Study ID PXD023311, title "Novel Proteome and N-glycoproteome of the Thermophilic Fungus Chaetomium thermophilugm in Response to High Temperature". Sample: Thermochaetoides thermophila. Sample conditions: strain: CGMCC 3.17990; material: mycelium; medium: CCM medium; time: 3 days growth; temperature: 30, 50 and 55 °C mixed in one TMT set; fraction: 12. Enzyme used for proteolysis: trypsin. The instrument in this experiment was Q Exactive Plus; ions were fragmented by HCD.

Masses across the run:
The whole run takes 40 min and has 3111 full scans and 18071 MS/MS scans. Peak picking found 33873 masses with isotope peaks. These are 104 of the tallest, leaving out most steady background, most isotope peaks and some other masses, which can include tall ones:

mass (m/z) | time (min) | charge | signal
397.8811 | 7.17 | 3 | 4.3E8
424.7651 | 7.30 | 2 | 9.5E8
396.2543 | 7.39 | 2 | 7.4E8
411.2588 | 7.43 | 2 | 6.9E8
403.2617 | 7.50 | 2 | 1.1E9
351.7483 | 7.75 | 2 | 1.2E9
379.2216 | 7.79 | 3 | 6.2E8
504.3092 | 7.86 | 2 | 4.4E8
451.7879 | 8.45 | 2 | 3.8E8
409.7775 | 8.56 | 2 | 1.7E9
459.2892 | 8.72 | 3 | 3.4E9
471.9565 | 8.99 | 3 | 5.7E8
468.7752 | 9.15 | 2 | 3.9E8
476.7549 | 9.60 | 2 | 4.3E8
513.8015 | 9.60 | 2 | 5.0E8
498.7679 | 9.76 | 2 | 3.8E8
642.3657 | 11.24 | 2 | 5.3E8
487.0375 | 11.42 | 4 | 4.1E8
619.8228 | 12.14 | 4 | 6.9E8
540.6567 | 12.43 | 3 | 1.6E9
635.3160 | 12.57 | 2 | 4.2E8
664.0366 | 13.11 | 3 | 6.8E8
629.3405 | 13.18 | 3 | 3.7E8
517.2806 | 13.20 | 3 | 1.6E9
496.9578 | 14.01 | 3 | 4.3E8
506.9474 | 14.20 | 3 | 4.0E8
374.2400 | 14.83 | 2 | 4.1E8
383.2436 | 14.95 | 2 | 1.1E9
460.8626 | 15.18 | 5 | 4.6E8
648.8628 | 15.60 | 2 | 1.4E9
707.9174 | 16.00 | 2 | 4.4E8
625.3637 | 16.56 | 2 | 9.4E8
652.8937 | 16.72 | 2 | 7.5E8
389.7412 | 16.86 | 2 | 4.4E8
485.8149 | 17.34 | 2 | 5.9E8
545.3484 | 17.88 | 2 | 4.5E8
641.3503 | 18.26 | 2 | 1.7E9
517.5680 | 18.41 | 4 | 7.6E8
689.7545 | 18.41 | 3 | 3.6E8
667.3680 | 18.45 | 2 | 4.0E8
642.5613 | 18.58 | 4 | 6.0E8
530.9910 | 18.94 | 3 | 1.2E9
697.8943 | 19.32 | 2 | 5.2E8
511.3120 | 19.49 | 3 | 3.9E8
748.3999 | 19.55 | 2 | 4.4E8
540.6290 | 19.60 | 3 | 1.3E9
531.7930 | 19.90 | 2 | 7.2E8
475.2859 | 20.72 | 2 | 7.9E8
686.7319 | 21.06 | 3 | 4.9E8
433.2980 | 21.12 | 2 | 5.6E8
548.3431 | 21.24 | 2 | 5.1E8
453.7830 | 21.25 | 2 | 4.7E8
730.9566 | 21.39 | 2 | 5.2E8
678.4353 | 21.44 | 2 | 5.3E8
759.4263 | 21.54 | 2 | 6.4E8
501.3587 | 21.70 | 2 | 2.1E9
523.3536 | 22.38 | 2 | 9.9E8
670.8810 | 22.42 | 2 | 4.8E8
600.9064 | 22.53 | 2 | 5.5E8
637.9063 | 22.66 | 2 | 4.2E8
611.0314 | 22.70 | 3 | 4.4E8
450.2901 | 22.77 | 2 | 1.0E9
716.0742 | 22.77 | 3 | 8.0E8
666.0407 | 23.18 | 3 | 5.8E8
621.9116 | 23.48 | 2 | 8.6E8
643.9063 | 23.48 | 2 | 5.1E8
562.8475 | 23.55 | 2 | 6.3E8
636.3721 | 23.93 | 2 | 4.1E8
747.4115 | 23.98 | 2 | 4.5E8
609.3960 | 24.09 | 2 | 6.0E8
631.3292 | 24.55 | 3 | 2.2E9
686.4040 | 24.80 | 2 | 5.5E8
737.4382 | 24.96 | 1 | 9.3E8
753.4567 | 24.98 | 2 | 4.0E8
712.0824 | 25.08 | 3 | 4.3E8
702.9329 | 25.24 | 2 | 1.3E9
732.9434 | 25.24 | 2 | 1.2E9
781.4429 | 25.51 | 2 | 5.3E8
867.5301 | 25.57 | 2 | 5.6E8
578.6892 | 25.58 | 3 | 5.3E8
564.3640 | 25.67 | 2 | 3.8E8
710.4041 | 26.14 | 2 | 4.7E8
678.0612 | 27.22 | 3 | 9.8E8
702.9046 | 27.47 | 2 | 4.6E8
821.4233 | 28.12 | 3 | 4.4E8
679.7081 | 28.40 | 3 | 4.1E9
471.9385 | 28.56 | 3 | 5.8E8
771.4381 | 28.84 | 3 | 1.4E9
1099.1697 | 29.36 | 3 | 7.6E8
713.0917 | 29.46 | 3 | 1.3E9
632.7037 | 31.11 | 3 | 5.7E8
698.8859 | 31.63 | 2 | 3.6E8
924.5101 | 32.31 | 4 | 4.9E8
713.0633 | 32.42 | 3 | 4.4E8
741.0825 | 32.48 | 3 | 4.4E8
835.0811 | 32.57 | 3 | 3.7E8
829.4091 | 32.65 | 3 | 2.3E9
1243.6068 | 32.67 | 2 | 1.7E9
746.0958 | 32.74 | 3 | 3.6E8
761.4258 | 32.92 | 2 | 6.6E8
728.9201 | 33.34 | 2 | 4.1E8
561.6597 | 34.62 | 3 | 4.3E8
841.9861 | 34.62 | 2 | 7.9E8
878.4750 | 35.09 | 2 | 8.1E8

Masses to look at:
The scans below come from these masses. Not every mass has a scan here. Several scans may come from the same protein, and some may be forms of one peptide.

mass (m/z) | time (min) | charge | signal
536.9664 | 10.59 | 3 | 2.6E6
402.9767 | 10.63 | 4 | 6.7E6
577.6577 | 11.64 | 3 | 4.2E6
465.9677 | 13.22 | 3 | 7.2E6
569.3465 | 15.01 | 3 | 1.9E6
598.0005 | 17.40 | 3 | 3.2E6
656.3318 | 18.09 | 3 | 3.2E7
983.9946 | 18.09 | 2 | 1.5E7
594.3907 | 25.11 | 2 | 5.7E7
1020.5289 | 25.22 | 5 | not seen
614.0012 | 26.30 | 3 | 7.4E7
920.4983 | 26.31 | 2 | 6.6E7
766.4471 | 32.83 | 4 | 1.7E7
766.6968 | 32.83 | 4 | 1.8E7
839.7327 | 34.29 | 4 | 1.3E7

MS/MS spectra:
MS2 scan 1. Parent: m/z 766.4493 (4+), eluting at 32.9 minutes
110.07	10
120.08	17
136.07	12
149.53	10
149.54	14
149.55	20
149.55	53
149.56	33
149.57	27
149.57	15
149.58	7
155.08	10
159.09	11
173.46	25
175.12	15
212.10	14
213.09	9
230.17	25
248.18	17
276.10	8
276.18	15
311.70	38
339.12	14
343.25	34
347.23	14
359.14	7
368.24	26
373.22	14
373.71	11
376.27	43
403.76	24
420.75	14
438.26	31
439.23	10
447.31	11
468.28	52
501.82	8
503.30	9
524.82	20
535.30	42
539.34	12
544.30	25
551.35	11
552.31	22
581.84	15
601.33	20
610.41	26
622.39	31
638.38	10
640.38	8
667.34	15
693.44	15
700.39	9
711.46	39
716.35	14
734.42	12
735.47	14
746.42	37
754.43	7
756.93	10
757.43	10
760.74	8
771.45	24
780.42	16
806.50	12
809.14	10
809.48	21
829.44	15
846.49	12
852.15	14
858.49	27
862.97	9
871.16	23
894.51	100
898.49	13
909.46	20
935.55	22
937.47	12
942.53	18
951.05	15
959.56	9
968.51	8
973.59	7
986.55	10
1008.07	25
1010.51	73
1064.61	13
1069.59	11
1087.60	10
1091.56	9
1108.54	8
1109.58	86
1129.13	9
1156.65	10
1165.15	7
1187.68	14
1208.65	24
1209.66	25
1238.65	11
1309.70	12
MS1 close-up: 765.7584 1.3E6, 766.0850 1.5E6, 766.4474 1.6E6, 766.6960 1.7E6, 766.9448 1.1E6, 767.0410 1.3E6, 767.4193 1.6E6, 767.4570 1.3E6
Peptide candidates: {"[+229.1629]-AHIALAELNLPYK[+229.1629]EVIIDLDTPR": "90%"}
Matched peaks: 110.07: immonium H | 136.07: immonium Y | 175.12: y1 | 230.17: whole tag | 276.18: b3++ | 311.70: b4++ | 368.24: b5++ | 373.22: y3 | 403.76: b6++ | 438.26: b2 | 468.28: b7++ | 524.82: b8++ | 551.35: b3 | 581.84: b9++ | 601.33: y5 | 622.39: b4 | 638.38: b10++ | 716.35: y6 | 735.47: b5 | 806.50: b6 | 829.44: y7 | 846.49: internal PYK[+229.1629]EV | 894.51: y13++ | 935.55: b7 | 942.53: y8 | 951.05: y14++ | 1008.07: y15++ | 1064.61: y16++ | 1129.13: y17++
Probable co-eluting peptide: [+229.1629]-LPGLTM[+15.9949]QTVVTELDLTYR [z=3] - 439.23: y3 | 552.31: y4 | 610.41: b4 | 667.34: y5 | 711.46: b5 | 780.42: y6 | 858.49: b6 | 909.46: y7 | 986.55: b7 | 1010.51: y8 | 1087.60: b8 | 1109.58: y9 | 1208.65: y10 | 1309.70: y11

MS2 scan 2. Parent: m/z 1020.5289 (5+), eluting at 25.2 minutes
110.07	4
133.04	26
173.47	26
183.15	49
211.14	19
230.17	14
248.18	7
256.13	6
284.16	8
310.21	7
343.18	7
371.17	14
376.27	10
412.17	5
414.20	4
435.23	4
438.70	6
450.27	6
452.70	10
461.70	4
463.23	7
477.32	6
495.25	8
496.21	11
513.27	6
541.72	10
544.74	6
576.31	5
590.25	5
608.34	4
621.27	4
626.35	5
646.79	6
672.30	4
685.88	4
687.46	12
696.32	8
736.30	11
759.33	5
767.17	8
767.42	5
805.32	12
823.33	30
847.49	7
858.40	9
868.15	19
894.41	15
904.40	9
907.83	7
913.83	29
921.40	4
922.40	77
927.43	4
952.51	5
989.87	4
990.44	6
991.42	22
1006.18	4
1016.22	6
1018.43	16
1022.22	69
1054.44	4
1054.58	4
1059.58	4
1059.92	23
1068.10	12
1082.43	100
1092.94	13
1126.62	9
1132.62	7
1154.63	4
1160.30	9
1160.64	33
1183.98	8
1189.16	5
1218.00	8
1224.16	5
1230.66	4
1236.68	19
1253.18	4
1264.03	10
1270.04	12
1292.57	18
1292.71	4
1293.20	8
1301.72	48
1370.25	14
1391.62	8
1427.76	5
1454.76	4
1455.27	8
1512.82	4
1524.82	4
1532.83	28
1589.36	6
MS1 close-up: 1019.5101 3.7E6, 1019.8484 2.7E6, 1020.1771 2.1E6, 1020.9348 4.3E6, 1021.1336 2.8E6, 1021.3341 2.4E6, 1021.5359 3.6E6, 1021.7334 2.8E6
Peptide candidates: {"[+229.1629]-EM[+15.9949]DDSVC[+57.0215]PIVGTATTVLPLDHPQLEGK[+229.1629]EEEK[+229.1629]EC[+57.0215]PITK[+229.1629]": "99%"}
Matched peaks: 110.07: immonium H | 133.04: immonium C(cam) | 183.15: internal PI-CO | 211.14: internal PI | 230.17: whole tag | 310.21: internal PIV | 371.17: internal C[+57.0215]PI | 376.27: y1 | 463.23: internal PLDH | 477.32: y2 | 621.27: b3 | 672.30: b4-CH4SO | 687.46: y4 | 736.30: b4 | 759.33: b5-CH4SO | 805.32: b5-H2O | 823.33: b5 | 847.49: y5 | 858.40: b6-CH4SO | 868.15: y16+++ | 894.41: a6 | 904.40: b6-H2O | 913.83: y17+++ | 922.40: b6 | 989.87: y19+++ | 1018.43: b7-CH4SO | 1022.22: y20+++ | 1054.44: a7 | 1059.92: y21+++ | 1068.10: y12++ | 1082.43: b7 | 1092.94: y22+++ | 1126.62: y23+++ | 1132.62: y13++ | 1160.30: y24+++ | 1160.64: y24+++ M+1 | 1183.98: y25+++ | 1189.16: y14++ | 1236.68: y27+++ | 1292.57: b9 | 1292.71: y16-H2O++ | 1293.20: y16-NH3++ | 1301.72: y16++ | 1370.25: y17++ | 1427.76: y18++ | 1532.83: y20++ | 1589.36: y21++

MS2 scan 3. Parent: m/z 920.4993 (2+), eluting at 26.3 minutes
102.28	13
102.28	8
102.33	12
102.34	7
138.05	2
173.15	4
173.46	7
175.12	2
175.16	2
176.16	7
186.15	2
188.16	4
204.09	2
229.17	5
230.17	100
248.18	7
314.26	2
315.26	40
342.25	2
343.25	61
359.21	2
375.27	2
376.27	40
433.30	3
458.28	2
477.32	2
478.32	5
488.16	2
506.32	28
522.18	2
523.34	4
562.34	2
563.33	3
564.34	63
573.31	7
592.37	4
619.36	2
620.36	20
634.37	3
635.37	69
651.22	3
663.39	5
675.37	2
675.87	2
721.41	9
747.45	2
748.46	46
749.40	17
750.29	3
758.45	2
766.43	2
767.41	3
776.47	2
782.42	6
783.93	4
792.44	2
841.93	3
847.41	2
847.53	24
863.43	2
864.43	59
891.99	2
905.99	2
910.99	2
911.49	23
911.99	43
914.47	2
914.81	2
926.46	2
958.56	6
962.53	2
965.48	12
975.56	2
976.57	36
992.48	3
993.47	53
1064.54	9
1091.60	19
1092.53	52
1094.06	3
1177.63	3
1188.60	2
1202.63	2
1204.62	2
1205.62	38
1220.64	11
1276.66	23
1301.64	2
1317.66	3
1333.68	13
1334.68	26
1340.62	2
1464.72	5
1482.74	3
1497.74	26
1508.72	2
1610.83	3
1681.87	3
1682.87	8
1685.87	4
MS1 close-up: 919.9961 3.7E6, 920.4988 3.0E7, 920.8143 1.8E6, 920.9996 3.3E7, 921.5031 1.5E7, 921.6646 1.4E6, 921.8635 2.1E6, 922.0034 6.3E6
Peptide candidates: {"[+229.1629]-IYNEDEVIAGMK[+229.1629]": "99%"}
Matched peaks: 230.17: whole tag | 315.26: a1 | 343.25: b1 | 376.27: y1 | 478.32: a2 | 488.16: internal NEDE | 506.32: b2 | 522.18: internal YNED | 564.34: y3 | 592.37: a3 | 620.36: b3 | 635.37: y4 | 721.41: a4 | 748.46: y5 | 749.40: b4 | 847.41: b5-NH3 | 847.53: y6 | 864.43: b5 | 911.49: precursor-H2O++ | 911.99: precursor-NH3++ | 958.56: y7-H2O | 965.48: a6 | 976.57: y7 | 993.47: b6 | 1064.54: a7 | 1091.60: y8 | 1092.53: b7 | 1177.63: a8 | 1188.60: b8-NH3 | 1202.63: y9-H2O | 1205.62: b8 | 1220.64: y9 | 1276.66: b9 | 1317.66: y10-NH3 | 1333.68: b10 | 1334.68: y10 | 1464.72: b11 | 1497.74: y11

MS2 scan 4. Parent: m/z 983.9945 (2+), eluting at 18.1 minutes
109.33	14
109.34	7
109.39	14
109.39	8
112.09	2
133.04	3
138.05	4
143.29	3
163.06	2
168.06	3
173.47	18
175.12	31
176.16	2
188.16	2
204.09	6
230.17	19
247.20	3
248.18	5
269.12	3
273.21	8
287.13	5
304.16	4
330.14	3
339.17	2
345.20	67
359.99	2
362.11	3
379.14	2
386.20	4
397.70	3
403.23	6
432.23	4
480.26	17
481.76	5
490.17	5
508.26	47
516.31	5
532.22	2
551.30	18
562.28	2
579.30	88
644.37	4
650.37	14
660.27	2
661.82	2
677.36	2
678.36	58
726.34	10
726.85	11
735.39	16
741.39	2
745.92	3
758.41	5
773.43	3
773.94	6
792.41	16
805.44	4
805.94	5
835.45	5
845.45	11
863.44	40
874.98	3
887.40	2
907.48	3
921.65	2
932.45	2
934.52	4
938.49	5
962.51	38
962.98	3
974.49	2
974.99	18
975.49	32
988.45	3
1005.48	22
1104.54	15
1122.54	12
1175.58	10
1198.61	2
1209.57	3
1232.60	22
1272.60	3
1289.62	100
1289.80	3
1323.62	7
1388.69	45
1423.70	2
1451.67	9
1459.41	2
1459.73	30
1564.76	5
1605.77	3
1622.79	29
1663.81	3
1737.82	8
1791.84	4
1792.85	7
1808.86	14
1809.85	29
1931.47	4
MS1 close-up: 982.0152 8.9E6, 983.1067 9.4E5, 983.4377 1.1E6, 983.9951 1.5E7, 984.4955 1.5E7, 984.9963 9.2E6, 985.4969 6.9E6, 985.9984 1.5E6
Peptide candidates: {"[+229.1629]-DYAVGGAVC[+57.0215]SNQIVER": "99%"}
Matched peaks: 112.09: immonium R-NH3 | 133.04: immonium C(cam) | 175.12: y1 | 230.17: whole tag | 287.13: y2-NH3 | 304.16: y2 | 330.14: internal SNQ | 345.20: b1 | 362.11: internal C[+57.0215]SN | 386.20: y3-NH3 | 403.23: y3 | 480.26: a2 | 490.17: internal C[+57.0215]SNQ | 508.26: b2 | 516.31: y4 | 551.30: a3 | 579.30: b3 | 644.37: y5 | 650.37: a4 | 678.36: b4 | 735.39: b5 | 741.39: y6-NH3 | 758.41: y6 | 792.41: b6 | 835.45: a7 | 845.45: y7 | 863.44: b7 | 934.52: a8 | 962.51: b8 | 974.99: precursor-H2O++ | 975.49: precursor-NH3++ | 988.45: y8-NH3 | 1005.48: y8 | 1104.54: y9 | 1122.54: b9 | 1175.58: y10 | 1209.57: b10 | 1232.60: y11 | 1272.60: y12-NH3 | 1289.62: y12 | 1323.62: b11 | 1388.69: y13 | 1451.67: b12 | 1459.73: y14 | 1564.76: b13 | 1605.77: y15-NH3 | 1622.79: y15

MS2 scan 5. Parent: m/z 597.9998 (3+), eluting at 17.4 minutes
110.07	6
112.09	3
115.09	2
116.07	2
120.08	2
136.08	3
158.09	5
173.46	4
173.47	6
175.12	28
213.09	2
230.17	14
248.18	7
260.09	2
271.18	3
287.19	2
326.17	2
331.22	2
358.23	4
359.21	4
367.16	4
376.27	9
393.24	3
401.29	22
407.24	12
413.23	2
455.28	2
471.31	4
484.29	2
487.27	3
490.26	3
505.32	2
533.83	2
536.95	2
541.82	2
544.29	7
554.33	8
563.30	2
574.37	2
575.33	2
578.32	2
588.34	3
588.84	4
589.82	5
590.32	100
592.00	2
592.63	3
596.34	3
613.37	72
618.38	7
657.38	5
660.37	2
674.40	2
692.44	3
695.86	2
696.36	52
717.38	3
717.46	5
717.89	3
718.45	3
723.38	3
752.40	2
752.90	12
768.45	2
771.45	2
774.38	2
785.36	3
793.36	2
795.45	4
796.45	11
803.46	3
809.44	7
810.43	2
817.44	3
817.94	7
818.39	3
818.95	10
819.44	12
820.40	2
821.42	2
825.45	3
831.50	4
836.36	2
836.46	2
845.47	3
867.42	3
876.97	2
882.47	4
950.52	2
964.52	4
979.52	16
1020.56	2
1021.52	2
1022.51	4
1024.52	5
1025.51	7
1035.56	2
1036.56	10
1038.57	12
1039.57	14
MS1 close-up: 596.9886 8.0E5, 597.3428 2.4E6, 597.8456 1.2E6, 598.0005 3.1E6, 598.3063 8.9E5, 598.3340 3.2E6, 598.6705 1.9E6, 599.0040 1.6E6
Peptide candidates: {"[+229.1629]-EQGLRPGPDPDILR": "99%"}
Matched peaks: 112.09: immonium R-NH3 | 158.09: y1-NH3 | 175.12: y1 | 213.09: internal PD | 230.17: whole tag | 271.18: y2-NH3 | 326.17: internal PDI | 331.22: a1 | 359.21: b1 | 367.16: internal PGPD | 401.29: y3 | 407.24: b5++ | 413.23: y7++ | 487.27: b2 | 490.26: y9++ | 544.29: b3 | 590.32: b9++ | 592.00: precursor-H2O+++ | 596.34: y5-NH3 | 613.37: y5 | 657.38: b4 | 696.36: b11++ | 752.90: b12++ | 796.45: b5-NH3 | 809.44: b13++ | 825.45: y7 | 882.47: y8 | 950.52: b7-NH3 | 979.52: y9
Probable co-eluting peptide: [+229.1629]-GAIFVNTSR [z=2] - 358.23: b2 | 471.31: b3 | 618.38: b4 | 723.38: y6 | 831.50: b6 | 836.46: y7

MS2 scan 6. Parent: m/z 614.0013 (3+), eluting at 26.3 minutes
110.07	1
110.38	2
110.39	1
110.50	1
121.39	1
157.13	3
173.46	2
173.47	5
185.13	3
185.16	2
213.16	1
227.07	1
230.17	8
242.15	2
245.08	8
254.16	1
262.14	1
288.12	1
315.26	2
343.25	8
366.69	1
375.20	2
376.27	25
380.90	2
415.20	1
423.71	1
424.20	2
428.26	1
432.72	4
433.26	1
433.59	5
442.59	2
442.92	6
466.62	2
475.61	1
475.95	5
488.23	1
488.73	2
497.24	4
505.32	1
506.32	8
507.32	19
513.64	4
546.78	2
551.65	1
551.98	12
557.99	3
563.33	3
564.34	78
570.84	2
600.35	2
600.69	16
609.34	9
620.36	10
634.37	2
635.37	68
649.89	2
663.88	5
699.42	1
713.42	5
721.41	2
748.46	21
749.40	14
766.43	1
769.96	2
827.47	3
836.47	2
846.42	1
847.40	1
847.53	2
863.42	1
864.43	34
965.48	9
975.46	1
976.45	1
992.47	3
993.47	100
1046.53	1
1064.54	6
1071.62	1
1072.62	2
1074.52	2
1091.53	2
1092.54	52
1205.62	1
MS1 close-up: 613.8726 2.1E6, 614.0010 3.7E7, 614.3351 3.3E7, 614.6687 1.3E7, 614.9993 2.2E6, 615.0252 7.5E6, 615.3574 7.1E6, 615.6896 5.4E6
The same neutral mass as scan 3, in a different charge state and at about the same time. The peaks in common include scan 3's b6, b7, b8, y1, y3, y4, y5 and y6.
Peptide candidates: {"[+229.1629]-IYNEDEVIAGMK[+229.1629]": "99%"}
Matched peaks: 157.13: internal IA-CO | 185.13: internal IA | 185.16: internal VI-CO | 213.16: internal VI | 227.07: internal ED-H2O | 230.17: whole tag | 242.15: internal IAG | 245.08: internal ED | 254.16: y2++ | 315.26: a1 | 343.25: b1 | 376.27: y1 | 506.32: b2 | 507.32: y2 | 564.34: y3 | 620.36: b3 | 635.37: y4 | 721.41: a4 | 748.46: y5 | 749.40: b4 | 846.42: b5-H2O | 847.40: b5-NH3 | 847.53: y6 | 864.43: b5 | 965.48: a6 | 975.46: b6-H2O | 976.45: b6-NH3 | 993.47: b6 | 1064.54: a7 | 1074.52: b7-H2O | 1092.54: b7 | 1205.62: b8

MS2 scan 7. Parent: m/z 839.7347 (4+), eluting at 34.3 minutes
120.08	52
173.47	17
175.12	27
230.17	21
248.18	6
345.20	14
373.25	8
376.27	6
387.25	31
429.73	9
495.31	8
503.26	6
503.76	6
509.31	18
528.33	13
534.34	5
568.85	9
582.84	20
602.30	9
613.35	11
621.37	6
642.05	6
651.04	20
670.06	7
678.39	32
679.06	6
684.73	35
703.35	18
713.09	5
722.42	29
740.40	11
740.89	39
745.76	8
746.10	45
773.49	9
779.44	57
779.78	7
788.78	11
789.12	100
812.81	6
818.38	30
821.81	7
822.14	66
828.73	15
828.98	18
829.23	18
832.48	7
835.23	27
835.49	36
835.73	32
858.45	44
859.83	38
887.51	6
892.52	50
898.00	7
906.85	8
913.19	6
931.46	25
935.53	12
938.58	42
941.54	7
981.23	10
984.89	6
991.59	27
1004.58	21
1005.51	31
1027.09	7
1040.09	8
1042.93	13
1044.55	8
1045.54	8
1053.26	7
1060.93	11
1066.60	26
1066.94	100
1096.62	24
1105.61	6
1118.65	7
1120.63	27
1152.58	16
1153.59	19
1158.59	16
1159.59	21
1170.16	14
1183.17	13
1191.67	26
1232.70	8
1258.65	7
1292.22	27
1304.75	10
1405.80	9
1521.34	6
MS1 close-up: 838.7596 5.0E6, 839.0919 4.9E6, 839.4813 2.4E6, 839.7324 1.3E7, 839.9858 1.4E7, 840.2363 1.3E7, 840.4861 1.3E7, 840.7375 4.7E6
Peptide candidates: {"[+229.1629]-DAK[+229.1629]PFFGGSDK[+229.1629]LTLAEVLTGSFVIR": "99%"}
Matched peaks: 120.08: immonium F | 175.12: y1 | 230.17: whole tag | 345.20: b1 | 387.25: b3++ | 509.31: b5++ | 534.34: y4 | 582.84: b6++ | 613.35: b11+++ | 621.37: y5 | 651.04: b12+++ | 678.39: y6 | 684.73: b13+++ | 722.42: b14+++ | 740.89: b10++ | 746.10: b15+++ | 773.49: b3 | 779.44: y7 | 789.12: b16+++ | 822.14: b17+++ | 835.23: precursor-H2O++++ | 835.49: precursor-NH3++++ | 835.73: precursor-NH3++++ M+1 | 859.83: b18+++ | 892.52: y8 | 938.58: y15++ | 941.54: b21+++ | 991.59: y9 | 1004.58: y24+++ | 1096.62: y19++ | 1118.65: b15++ | 1120.63: y10 | 1170.16: y20++ | 1183.17: b16++ | 1191.67: y11 | 1232.70: b17++ | 1292.22: y22++ | 1304.75: y12 | 1405.80: y13

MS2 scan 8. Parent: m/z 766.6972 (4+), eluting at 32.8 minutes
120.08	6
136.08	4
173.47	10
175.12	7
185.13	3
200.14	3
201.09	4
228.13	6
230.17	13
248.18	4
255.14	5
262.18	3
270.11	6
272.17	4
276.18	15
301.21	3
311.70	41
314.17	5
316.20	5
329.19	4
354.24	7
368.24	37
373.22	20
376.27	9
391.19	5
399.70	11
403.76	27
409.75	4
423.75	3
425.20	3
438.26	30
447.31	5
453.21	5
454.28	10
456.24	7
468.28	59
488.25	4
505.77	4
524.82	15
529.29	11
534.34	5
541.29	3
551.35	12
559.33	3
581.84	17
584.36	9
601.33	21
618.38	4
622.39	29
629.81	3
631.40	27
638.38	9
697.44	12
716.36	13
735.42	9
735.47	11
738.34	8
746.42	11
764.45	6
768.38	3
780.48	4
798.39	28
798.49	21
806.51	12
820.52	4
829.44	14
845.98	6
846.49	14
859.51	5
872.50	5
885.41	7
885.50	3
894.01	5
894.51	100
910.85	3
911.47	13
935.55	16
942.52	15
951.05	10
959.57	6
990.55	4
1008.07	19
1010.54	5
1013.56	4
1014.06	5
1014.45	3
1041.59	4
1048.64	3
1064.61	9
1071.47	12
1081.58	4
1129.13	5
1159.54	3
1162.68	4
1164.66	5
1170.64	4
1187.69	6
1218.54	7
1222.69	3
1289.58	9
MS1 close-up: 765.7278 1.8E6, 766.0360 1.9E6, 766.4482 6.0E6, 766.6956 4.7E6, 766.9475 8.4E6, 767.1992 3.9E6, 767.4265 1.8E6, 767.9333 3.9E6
Peptide candidates: {"[+229.1629]-AHIALAELNLPYK[+229.1629]EVIIDLDTPR selected as M+1": "99%"}
Matched peaks: 136.08: immonium Y | 175.12: y1 | 185.13: internal IA | 200.14: internal LN-CO | 201.09: internal AE | 228.13: internal LN | 230.17: whole tag | 255.14: y2-NH3 | 272.17: y2 | 276.18: b3++ | 301.21: b1 | 311.70: b4++ | 314.17: internal LAE | 368.24: b5++ | 373.22: y3 | 403.76: b6++ | 438.26: b2 | 468.28: b7++ | 488.25: y4 | 524.82: b8++ | 551.35: b3 | 581.84: b9++ | 601.33: y5 | 618.38: internal PYK[+229.1629] | 622.39: b4 | 638.38: b10++ | 716.36: y6 | 735.47: b5 | 764.45: y11++ | 806.51: b6 | 829.44: y7 | 845.98: y12++ | 846.49: internal PYK[+229.1629]EV | 885.50: y13-H2O++ | 894.51: y13++ | 935.55: b7 | 942.52: y8 | 951.05: y14++ | 959.57: internal PYK[+229.1629]EVI | 1008.07: y15++ | 1041.59: y9 | 1048.64: b8 | 1064.61: y16++ | 1129.13: y17++ | 1162.68: b9 | 1164.66: y18++ | 1170.64: y10

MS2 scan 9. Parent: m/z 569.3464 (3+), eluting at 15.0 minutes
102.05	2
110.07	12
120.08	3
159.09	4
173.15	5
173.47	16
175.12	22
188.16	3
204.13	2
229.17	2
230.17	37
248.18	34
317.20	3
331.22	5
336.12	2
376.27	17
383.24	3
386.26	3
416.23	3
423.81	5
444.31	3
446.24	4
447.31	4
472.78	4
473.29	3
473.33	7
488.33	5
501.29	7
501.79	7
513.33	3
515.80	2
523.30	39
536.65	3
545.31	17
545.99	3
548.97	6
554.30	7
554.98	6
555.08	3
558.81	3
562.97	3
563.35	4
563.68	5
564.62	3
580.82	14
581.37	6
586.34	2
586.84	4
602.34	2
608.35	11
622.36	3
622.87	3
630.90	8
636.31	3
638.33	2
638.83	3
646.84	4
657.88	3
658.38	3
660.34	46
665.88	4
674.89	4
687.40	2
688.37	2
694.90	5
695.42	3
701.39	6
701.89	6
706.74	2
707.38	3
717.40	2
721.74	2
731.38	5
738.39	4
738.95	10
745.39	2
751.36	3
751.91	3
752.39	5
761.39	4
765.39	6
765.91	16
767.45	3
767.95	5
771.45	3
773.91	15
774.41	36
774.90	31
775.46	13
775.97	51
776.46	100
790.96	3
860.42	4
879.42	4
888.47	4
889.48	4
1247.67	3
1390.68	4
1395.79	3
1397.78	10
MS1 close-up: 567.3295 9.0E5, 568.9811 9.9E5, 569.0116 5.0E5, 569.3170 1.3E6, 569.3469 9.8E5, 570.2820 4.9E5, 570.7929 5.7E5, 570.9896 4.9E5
Peptide candidates: {"[+229.1629]-SEVGEELK[+229.1629]K[+229.1629]": "90%"}
Matched peaks: 102.05: immonium E | 230.17: whole tag | 317.20: b1 | 376.27: y1 | 423.81: y3++ | 446.24: b2 | 488.33: y4++ | 545.31: b3 | 563.35: precursor-H2O+++ | 563.68: precursor-NH3+++ | 581.37: y6++ | 602.34: b4 | 630.90: y7++ | 665.88: b8++ | 695.42: y8++ | 731.38: b5 | 860.42: b6

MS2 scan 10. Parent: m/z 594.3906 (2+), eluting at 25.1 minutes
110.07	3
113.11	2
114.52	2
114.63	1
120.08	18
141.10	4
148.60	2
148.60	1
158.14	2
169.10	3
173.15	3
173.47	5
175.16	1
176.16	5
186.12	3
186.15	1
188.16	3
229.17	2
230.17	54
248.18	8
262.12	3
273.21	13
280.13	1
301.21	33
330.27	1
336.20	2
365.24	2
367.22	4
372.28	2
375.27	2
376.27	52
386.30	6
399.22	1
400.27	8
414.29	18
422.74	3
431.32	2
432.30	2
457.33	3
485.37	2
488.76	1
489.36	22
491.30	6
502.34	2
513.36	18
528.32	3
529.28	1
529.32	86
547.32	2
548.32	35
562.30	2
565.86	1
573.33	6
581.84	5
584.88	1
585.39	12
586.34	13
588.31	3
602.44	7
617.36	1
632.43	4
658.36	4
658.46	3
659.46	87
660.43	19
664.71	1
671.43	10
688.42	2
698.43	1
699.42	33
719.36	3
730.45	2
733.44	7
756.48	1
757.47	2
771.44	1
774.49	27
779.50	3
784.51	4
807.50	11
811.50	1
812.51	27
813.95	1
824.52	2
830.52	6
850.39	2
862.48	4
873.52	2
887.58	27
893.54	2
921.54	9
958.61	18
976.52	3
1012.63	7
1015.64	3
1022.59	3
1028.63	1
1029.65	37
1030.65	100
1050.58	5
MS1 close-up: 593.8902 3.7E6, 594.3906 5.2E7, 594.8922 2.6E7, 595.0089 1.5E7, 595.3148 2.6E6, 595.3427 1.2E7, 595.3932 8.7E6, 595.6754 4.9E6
Peptide candidates: {"[+229.1629]-ALN[+0.9840]GLIK[+229.1629]": "99%"}
Matched peaks: 230.17: whole tag | 273.21: a1 | 301.21: b1 | 376.27: y1 | 386.30: a2 | 399.22: internal LN[+0.9840]GL | 414.29: b2 | 489.36: y2 | 529.32: b3 | 585.39: precursor-H2O++ | 586.34: b4 | 602.44: y3 | 659.46: y4 | 671.43: a5 | 699.42: b5 | 757.47: y5-NH3 | 774.49: y5 | 784.51: a6 | 812.51: b6 | 887.58: y6

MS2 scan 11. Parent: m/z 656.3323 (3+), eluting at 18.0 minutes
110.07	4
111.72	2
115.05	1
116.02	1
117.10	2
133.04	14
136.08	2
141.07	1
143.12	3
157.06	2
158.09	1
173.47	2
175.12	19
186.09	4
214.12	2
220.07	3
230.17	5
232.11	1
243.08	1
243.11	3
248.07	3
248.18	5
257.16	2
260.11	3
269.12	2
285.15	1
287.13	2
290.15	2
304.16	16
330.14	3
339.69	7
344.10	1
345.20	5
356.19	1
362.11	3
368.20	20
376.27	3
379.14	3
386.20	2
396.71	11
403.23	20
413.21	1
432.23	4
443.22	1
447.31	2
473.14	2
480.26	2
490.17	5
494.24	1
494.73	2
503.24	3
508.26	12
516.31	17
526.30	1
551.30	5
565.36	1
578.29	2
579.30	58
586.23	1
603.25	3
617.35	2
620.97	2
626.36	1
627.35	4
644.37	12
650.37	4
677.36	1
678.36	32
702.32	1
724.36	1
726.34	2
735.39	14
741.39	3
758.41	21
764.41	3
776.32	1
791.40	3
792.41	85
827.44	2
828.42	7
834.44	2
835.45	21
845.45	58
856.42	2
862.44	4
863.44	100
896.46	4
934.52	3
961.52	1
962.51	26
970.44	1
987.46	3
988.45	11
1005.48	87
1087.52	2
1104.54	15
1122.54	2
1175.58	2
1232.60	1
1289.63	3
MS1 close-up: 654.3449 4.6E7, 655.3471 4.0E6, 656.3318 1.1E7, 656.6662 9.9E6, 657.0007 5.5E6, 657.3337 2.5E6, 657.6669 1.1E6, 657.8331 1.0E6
Same neutral mass as scan 4, at another charge and at about the same time. The peaks in common include scan 4's y5, y6, y7, y8, y9, y10, y11 and y12.
Peptide candidates: {"[+229.1629]-DYAVGGAVC[+57.0215]SNQIVER": "99%"}
Matched peaks: 115.05: internal GG | 133.04: immonium C(cam) | 136.08: immonium Y | 158.09: y1-NH3 | 175.12: y1 | 186.09: internal GGA | 214.12: internal VGG | 220.07: internal C[+57.0215]S-CO | 230.17: whole tag | 232.11: internal VC[+57.0215]-CO | 243.11: internal NQ | 248.07: internal C[+57.0215]S | 260.11: internal VC[+57.0215] | 285.15: internal AVGG | 287.13: y2-NH3 | 304.16: y2 | 330.14: internal SNQ | 344.10: internal C[+57.0215]SN-H2O | 345.20: b1 | 356.19: internal NQI | 362.11: internal C[+57.0215]SN | 386.20: y3-NH3 | 403.23: y3 | 443.22: internal SNQI | 480.26: a2 | 490.17: internal C[+57.0215]SNQ | 494.24: y8-H2O++ | 494.73: y8-NH3++ | 503.24: y8++ | 508.26: b2 | 516.31: y4 | 551.30: a3 | 579.30: b3 | 626.36: y5-H2O | 627.35: y5-NH3 | 644.37: y5 | 650.37: a4 | 678.36: b4 | 735.39: b5 | 741.39: y6-NH3 | 758.41: y6 | 764.41: a6 | 792.41: b6 | 827.44: y7-H2O | 828.42: y7-NH3 | 835.45: a7 | 845.45: y7 | 863.44: b7 | 934.52: a8 | 962.51: b8 | 987.46: y8-H2O | 988.45: y8-NH3 | 1005.48: y8 | 1087.52: y9-NH3 | 1104.54: y9 | 1122.54: b9 | 1175.58: y10 | 1232.60: y11 | 1289.63: y12

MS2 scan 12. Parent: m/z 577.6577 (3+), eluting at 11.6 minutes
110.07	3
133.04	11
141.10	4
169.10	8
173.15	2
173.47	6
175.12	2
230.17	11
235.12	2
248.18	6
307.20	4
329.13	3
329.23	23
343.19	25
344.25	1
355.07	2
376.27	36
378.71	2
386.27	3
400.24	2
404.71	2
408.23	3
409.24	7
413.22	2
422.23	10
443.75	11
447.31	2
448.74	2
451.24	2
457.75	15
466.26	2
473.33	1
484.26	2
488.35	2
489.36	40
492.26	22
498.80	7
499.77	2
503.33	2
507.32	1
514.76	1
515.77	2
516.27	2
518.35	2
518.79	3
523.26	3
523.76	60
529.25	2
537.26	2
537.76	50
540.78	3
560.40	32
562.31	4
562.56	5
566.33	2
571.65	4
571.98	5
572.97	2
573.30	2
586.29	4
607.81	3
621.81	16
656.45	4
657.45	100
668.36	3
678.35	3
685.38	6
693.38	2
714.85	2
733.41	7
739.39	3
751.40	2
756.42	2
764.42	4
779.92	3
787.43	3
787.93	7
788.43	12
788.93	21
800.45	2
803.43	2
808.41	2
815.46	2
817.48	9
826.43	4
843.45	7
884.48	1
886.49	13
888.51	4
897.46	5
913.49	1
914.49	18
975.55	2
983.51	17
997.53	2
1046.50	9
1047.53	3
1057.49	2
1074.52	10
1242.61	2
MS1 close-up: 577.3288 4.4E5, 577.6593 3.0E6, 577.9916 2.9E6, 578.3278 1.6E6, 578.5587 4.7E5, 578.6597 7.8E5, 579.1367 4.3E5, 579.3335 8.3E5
Peptide candidates: {"[+229.1629]-RPSDASAC[+57.0215]PALK[+229.1629]": "99%"}
Matched peaks: 133.04: immonium C(cam) | 141.10: internal PA-CO | 169.10: internal PA | 230.17: whole tag | 329.13: internal AC[+57.0215]P | 329.23: y4++ | 343.19: b4++ | 376.27: y1 | 378.71: b5++ | 386.27: b1 | 409.24: y5++ | 413.22: b6-H2O++ | 422.23: b6++ | 448.74: b7-H2O++ | 457.75: b7++ | 489.36: y2 | 529.25: b8-NH3++ | 537.76: b8++ | 560.40: y3 | 571.65: precursor-H2O+++ | 571.98: precursor-NH3+++ | 586.29: b9++ | 621.81: b10++ | 657.45: y4 | 668.36: b4-NH3 | 678.35: b11++ | 685.38: b4 | 739.39: b5-NH3 | 756.42: b5 | 800.45: y5-NH3 | 815.46: a6 | 817.48: y5 | 826.43: b6-NH3 | 843.45: b6 | 886.49: a7 | 888.51: y6 | 897.46: b7-NH3 | 914.49: b7 | 975.55: y7 | 1057.49: b8-NH3 | 1074.52: b8 | 1242.61: b10

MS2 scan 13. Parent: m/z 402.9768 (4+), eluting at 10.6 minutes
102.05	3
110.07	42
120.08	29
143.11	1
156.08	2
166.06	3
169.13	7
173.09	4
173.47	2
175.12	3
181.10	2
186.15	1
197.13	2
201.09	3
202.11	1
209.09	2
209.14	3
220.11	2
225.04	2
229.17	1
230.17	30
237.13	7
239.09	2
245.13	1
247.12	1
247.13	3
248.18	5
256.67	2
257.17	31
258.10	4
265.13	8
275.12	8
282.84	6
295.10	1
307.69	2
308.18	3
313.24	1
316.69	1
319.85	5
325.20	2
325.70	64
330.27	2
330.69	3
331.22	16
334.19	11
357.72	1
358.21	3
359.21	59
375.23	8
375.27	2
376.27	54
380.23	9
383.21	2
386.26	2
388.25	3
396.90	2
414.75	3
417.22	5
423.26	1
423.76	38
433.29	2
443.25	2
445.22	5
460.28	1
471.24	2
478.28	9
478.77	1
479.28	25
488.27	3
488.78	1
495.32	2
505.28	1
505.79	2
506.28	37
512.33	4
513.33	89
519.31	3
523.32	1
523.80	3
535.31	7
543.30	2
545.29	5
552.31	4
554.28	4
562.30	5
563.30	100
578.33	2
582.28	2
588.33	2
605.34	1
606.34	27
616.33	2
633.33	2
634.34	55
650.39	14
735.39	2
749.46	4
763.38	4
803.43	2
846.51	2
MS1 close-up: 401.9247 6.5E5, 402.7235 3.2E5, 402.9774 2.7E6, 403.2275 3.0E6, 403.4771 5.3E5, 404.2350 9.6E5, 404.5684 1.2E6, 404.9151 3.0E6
Peptide candidates: {"[+229.1629]-EFGAEPVHHK[+229.1629]": "99%"}
Matched peaks: 102.05: immonium E | 110.07: immonium H | 120.08: immonium F | 169.13: internal PV-CO | 173.09: internal AE-CO | 197.13: internal PV | 201.09: internal AE | 209.14: internal VH-CO | 230.17: whole tag | 237.13: internal VH | 247.13: internal HH-CO | 257.17: y2++ | 275.12: internal HH | 282.84: y5+++ | 325.70: y3++ | 331.22: a1 | 334.19: internal PVH | 359.21: b1 | 375.23: y4++ | 376.27: y1 | 423.76: y5++ | 471.24: internal PVHH | 478.28: a2 | 479.28: y6-H2O++ | 488.27: b2-H2O | 495.32: y2-H2O | 506.28: b2 | 513.33: y2 | 523.80: y7++ | 535.31: a3 | 543.30: y8-H2O++ | 545.29: b3-H2O | 552.31: y8++ | 563.30: b3 | 606.34: a4 | 616.33: b4-H2O | 634.34: b4 | 650.39: y3 | 735.39: a5 | 749.46: y4 | 763.38: b5 | 846.51: y5

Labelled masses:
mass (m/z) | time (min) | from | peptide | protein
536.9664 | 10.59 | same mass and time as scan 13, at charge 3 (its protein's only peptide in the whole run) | [+229.1629]-EFGAEPVHHK[+229.1629] | glycogenin glucosyltransferase (G0S7J4) (rests on one peptide)
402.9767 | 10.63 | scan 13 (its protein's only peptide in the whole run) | [+229.1629]-EFGAEPVHHK[+229.1629] | glycogenin glucosyltransferase (G0S7J4) (rests on one peptide)
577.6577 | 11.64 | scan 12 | [+229.1629]-RPSDASAC[+57.0215]PALK[+229.1629] | Uncharacterized protein (G0S315)
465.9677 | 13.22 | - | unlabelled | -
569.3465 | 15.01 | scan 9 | [+229.1629]-SEVGEELK[+229.1629]K[+229.1629] | Uncharacterized protein (G0S315)
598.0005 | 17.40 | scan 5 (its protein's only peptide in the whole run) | [+229.1629]-EQGLRPGPDPDILR | Putative ARF guanyl-nucleotide exchange factor (G0SB64) (rests on one peptide)
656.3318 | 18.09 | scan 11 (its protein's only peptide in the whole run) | [+229.1629]-DYAVGGAVC[+57.0215]SNQIVER | Carbohydrate esterase family 16 protein (G0S8M1) (rests on one peptide)
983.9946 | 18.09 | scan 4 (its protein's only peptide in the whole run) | [+229.1629]-DYAVGGAVC[+57.0215]SNQIVER | Carbohydrate esterase family 16 protein (G0S8M1) (rests on one peptide)
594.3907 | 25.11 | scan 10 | [+229.1629]-ALN[+0.9840]GLIK[+229.1629] | Glutathione S-transferase-like protein (G0S0T9)
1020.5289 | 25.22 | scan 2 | [+229.1629]-EM[+15.9949]DDSVC[+57.0215]PIVGTATTVLPLDHPQLEGK[+229.1629]EEEK[+229.1629]EC[+57.0215]PITK[+229.1629] | Uncharacterized protein (G0S315)
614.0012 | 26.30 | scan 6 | [+229.1629]-IYNEDEVIAGMK[+229.1629] | Glutathione S-transferase-like protein (G0S0T9)
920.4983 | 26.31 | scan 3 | [+229.1629]-IYNEDEVIAGMK[+229.1629] | Glutathione S-transferase-like protein (G0S0T9)
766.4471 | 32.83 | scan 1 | [+229.1629]-AHIALAELNLPYK[+229.1629]EVIIDLDTPR | Glutathione S-transferase-like protein (G0S0T9)
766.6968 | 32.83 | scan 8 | [+229.1629]-AHIALAELNLPYK[+229.1629]EVIIDLDTPR selected as M+1 | Glutathione S-transferase-like protein (G0S0T9)
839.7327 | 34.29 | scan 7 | [+229.1629]-DAK[+229.1629]PFFGGSDK[+229.1629]LTLAEVLTGSFVIR | Glutathione S-transferase-like protein (G0S0T9)

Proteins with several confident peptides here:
- Scans 1, 3, 6, 7, 8 and 10: 4 peptides of Glutathione S-transferase-like protein (CTHT_0011210, G0S0T9, Chaetomium thermophilum). These scans cover residues 22-44, 135-141, 149-173 and 214-225 of its 234 residues.
- Scans 2, 9 and 12: 3 peptides of Uncharacterized protein (CTHT_0019290, G0S315, Chaetomium thermophilum). These scans cover residues 61-72, 83-119 and 153-161 of its 166 residues.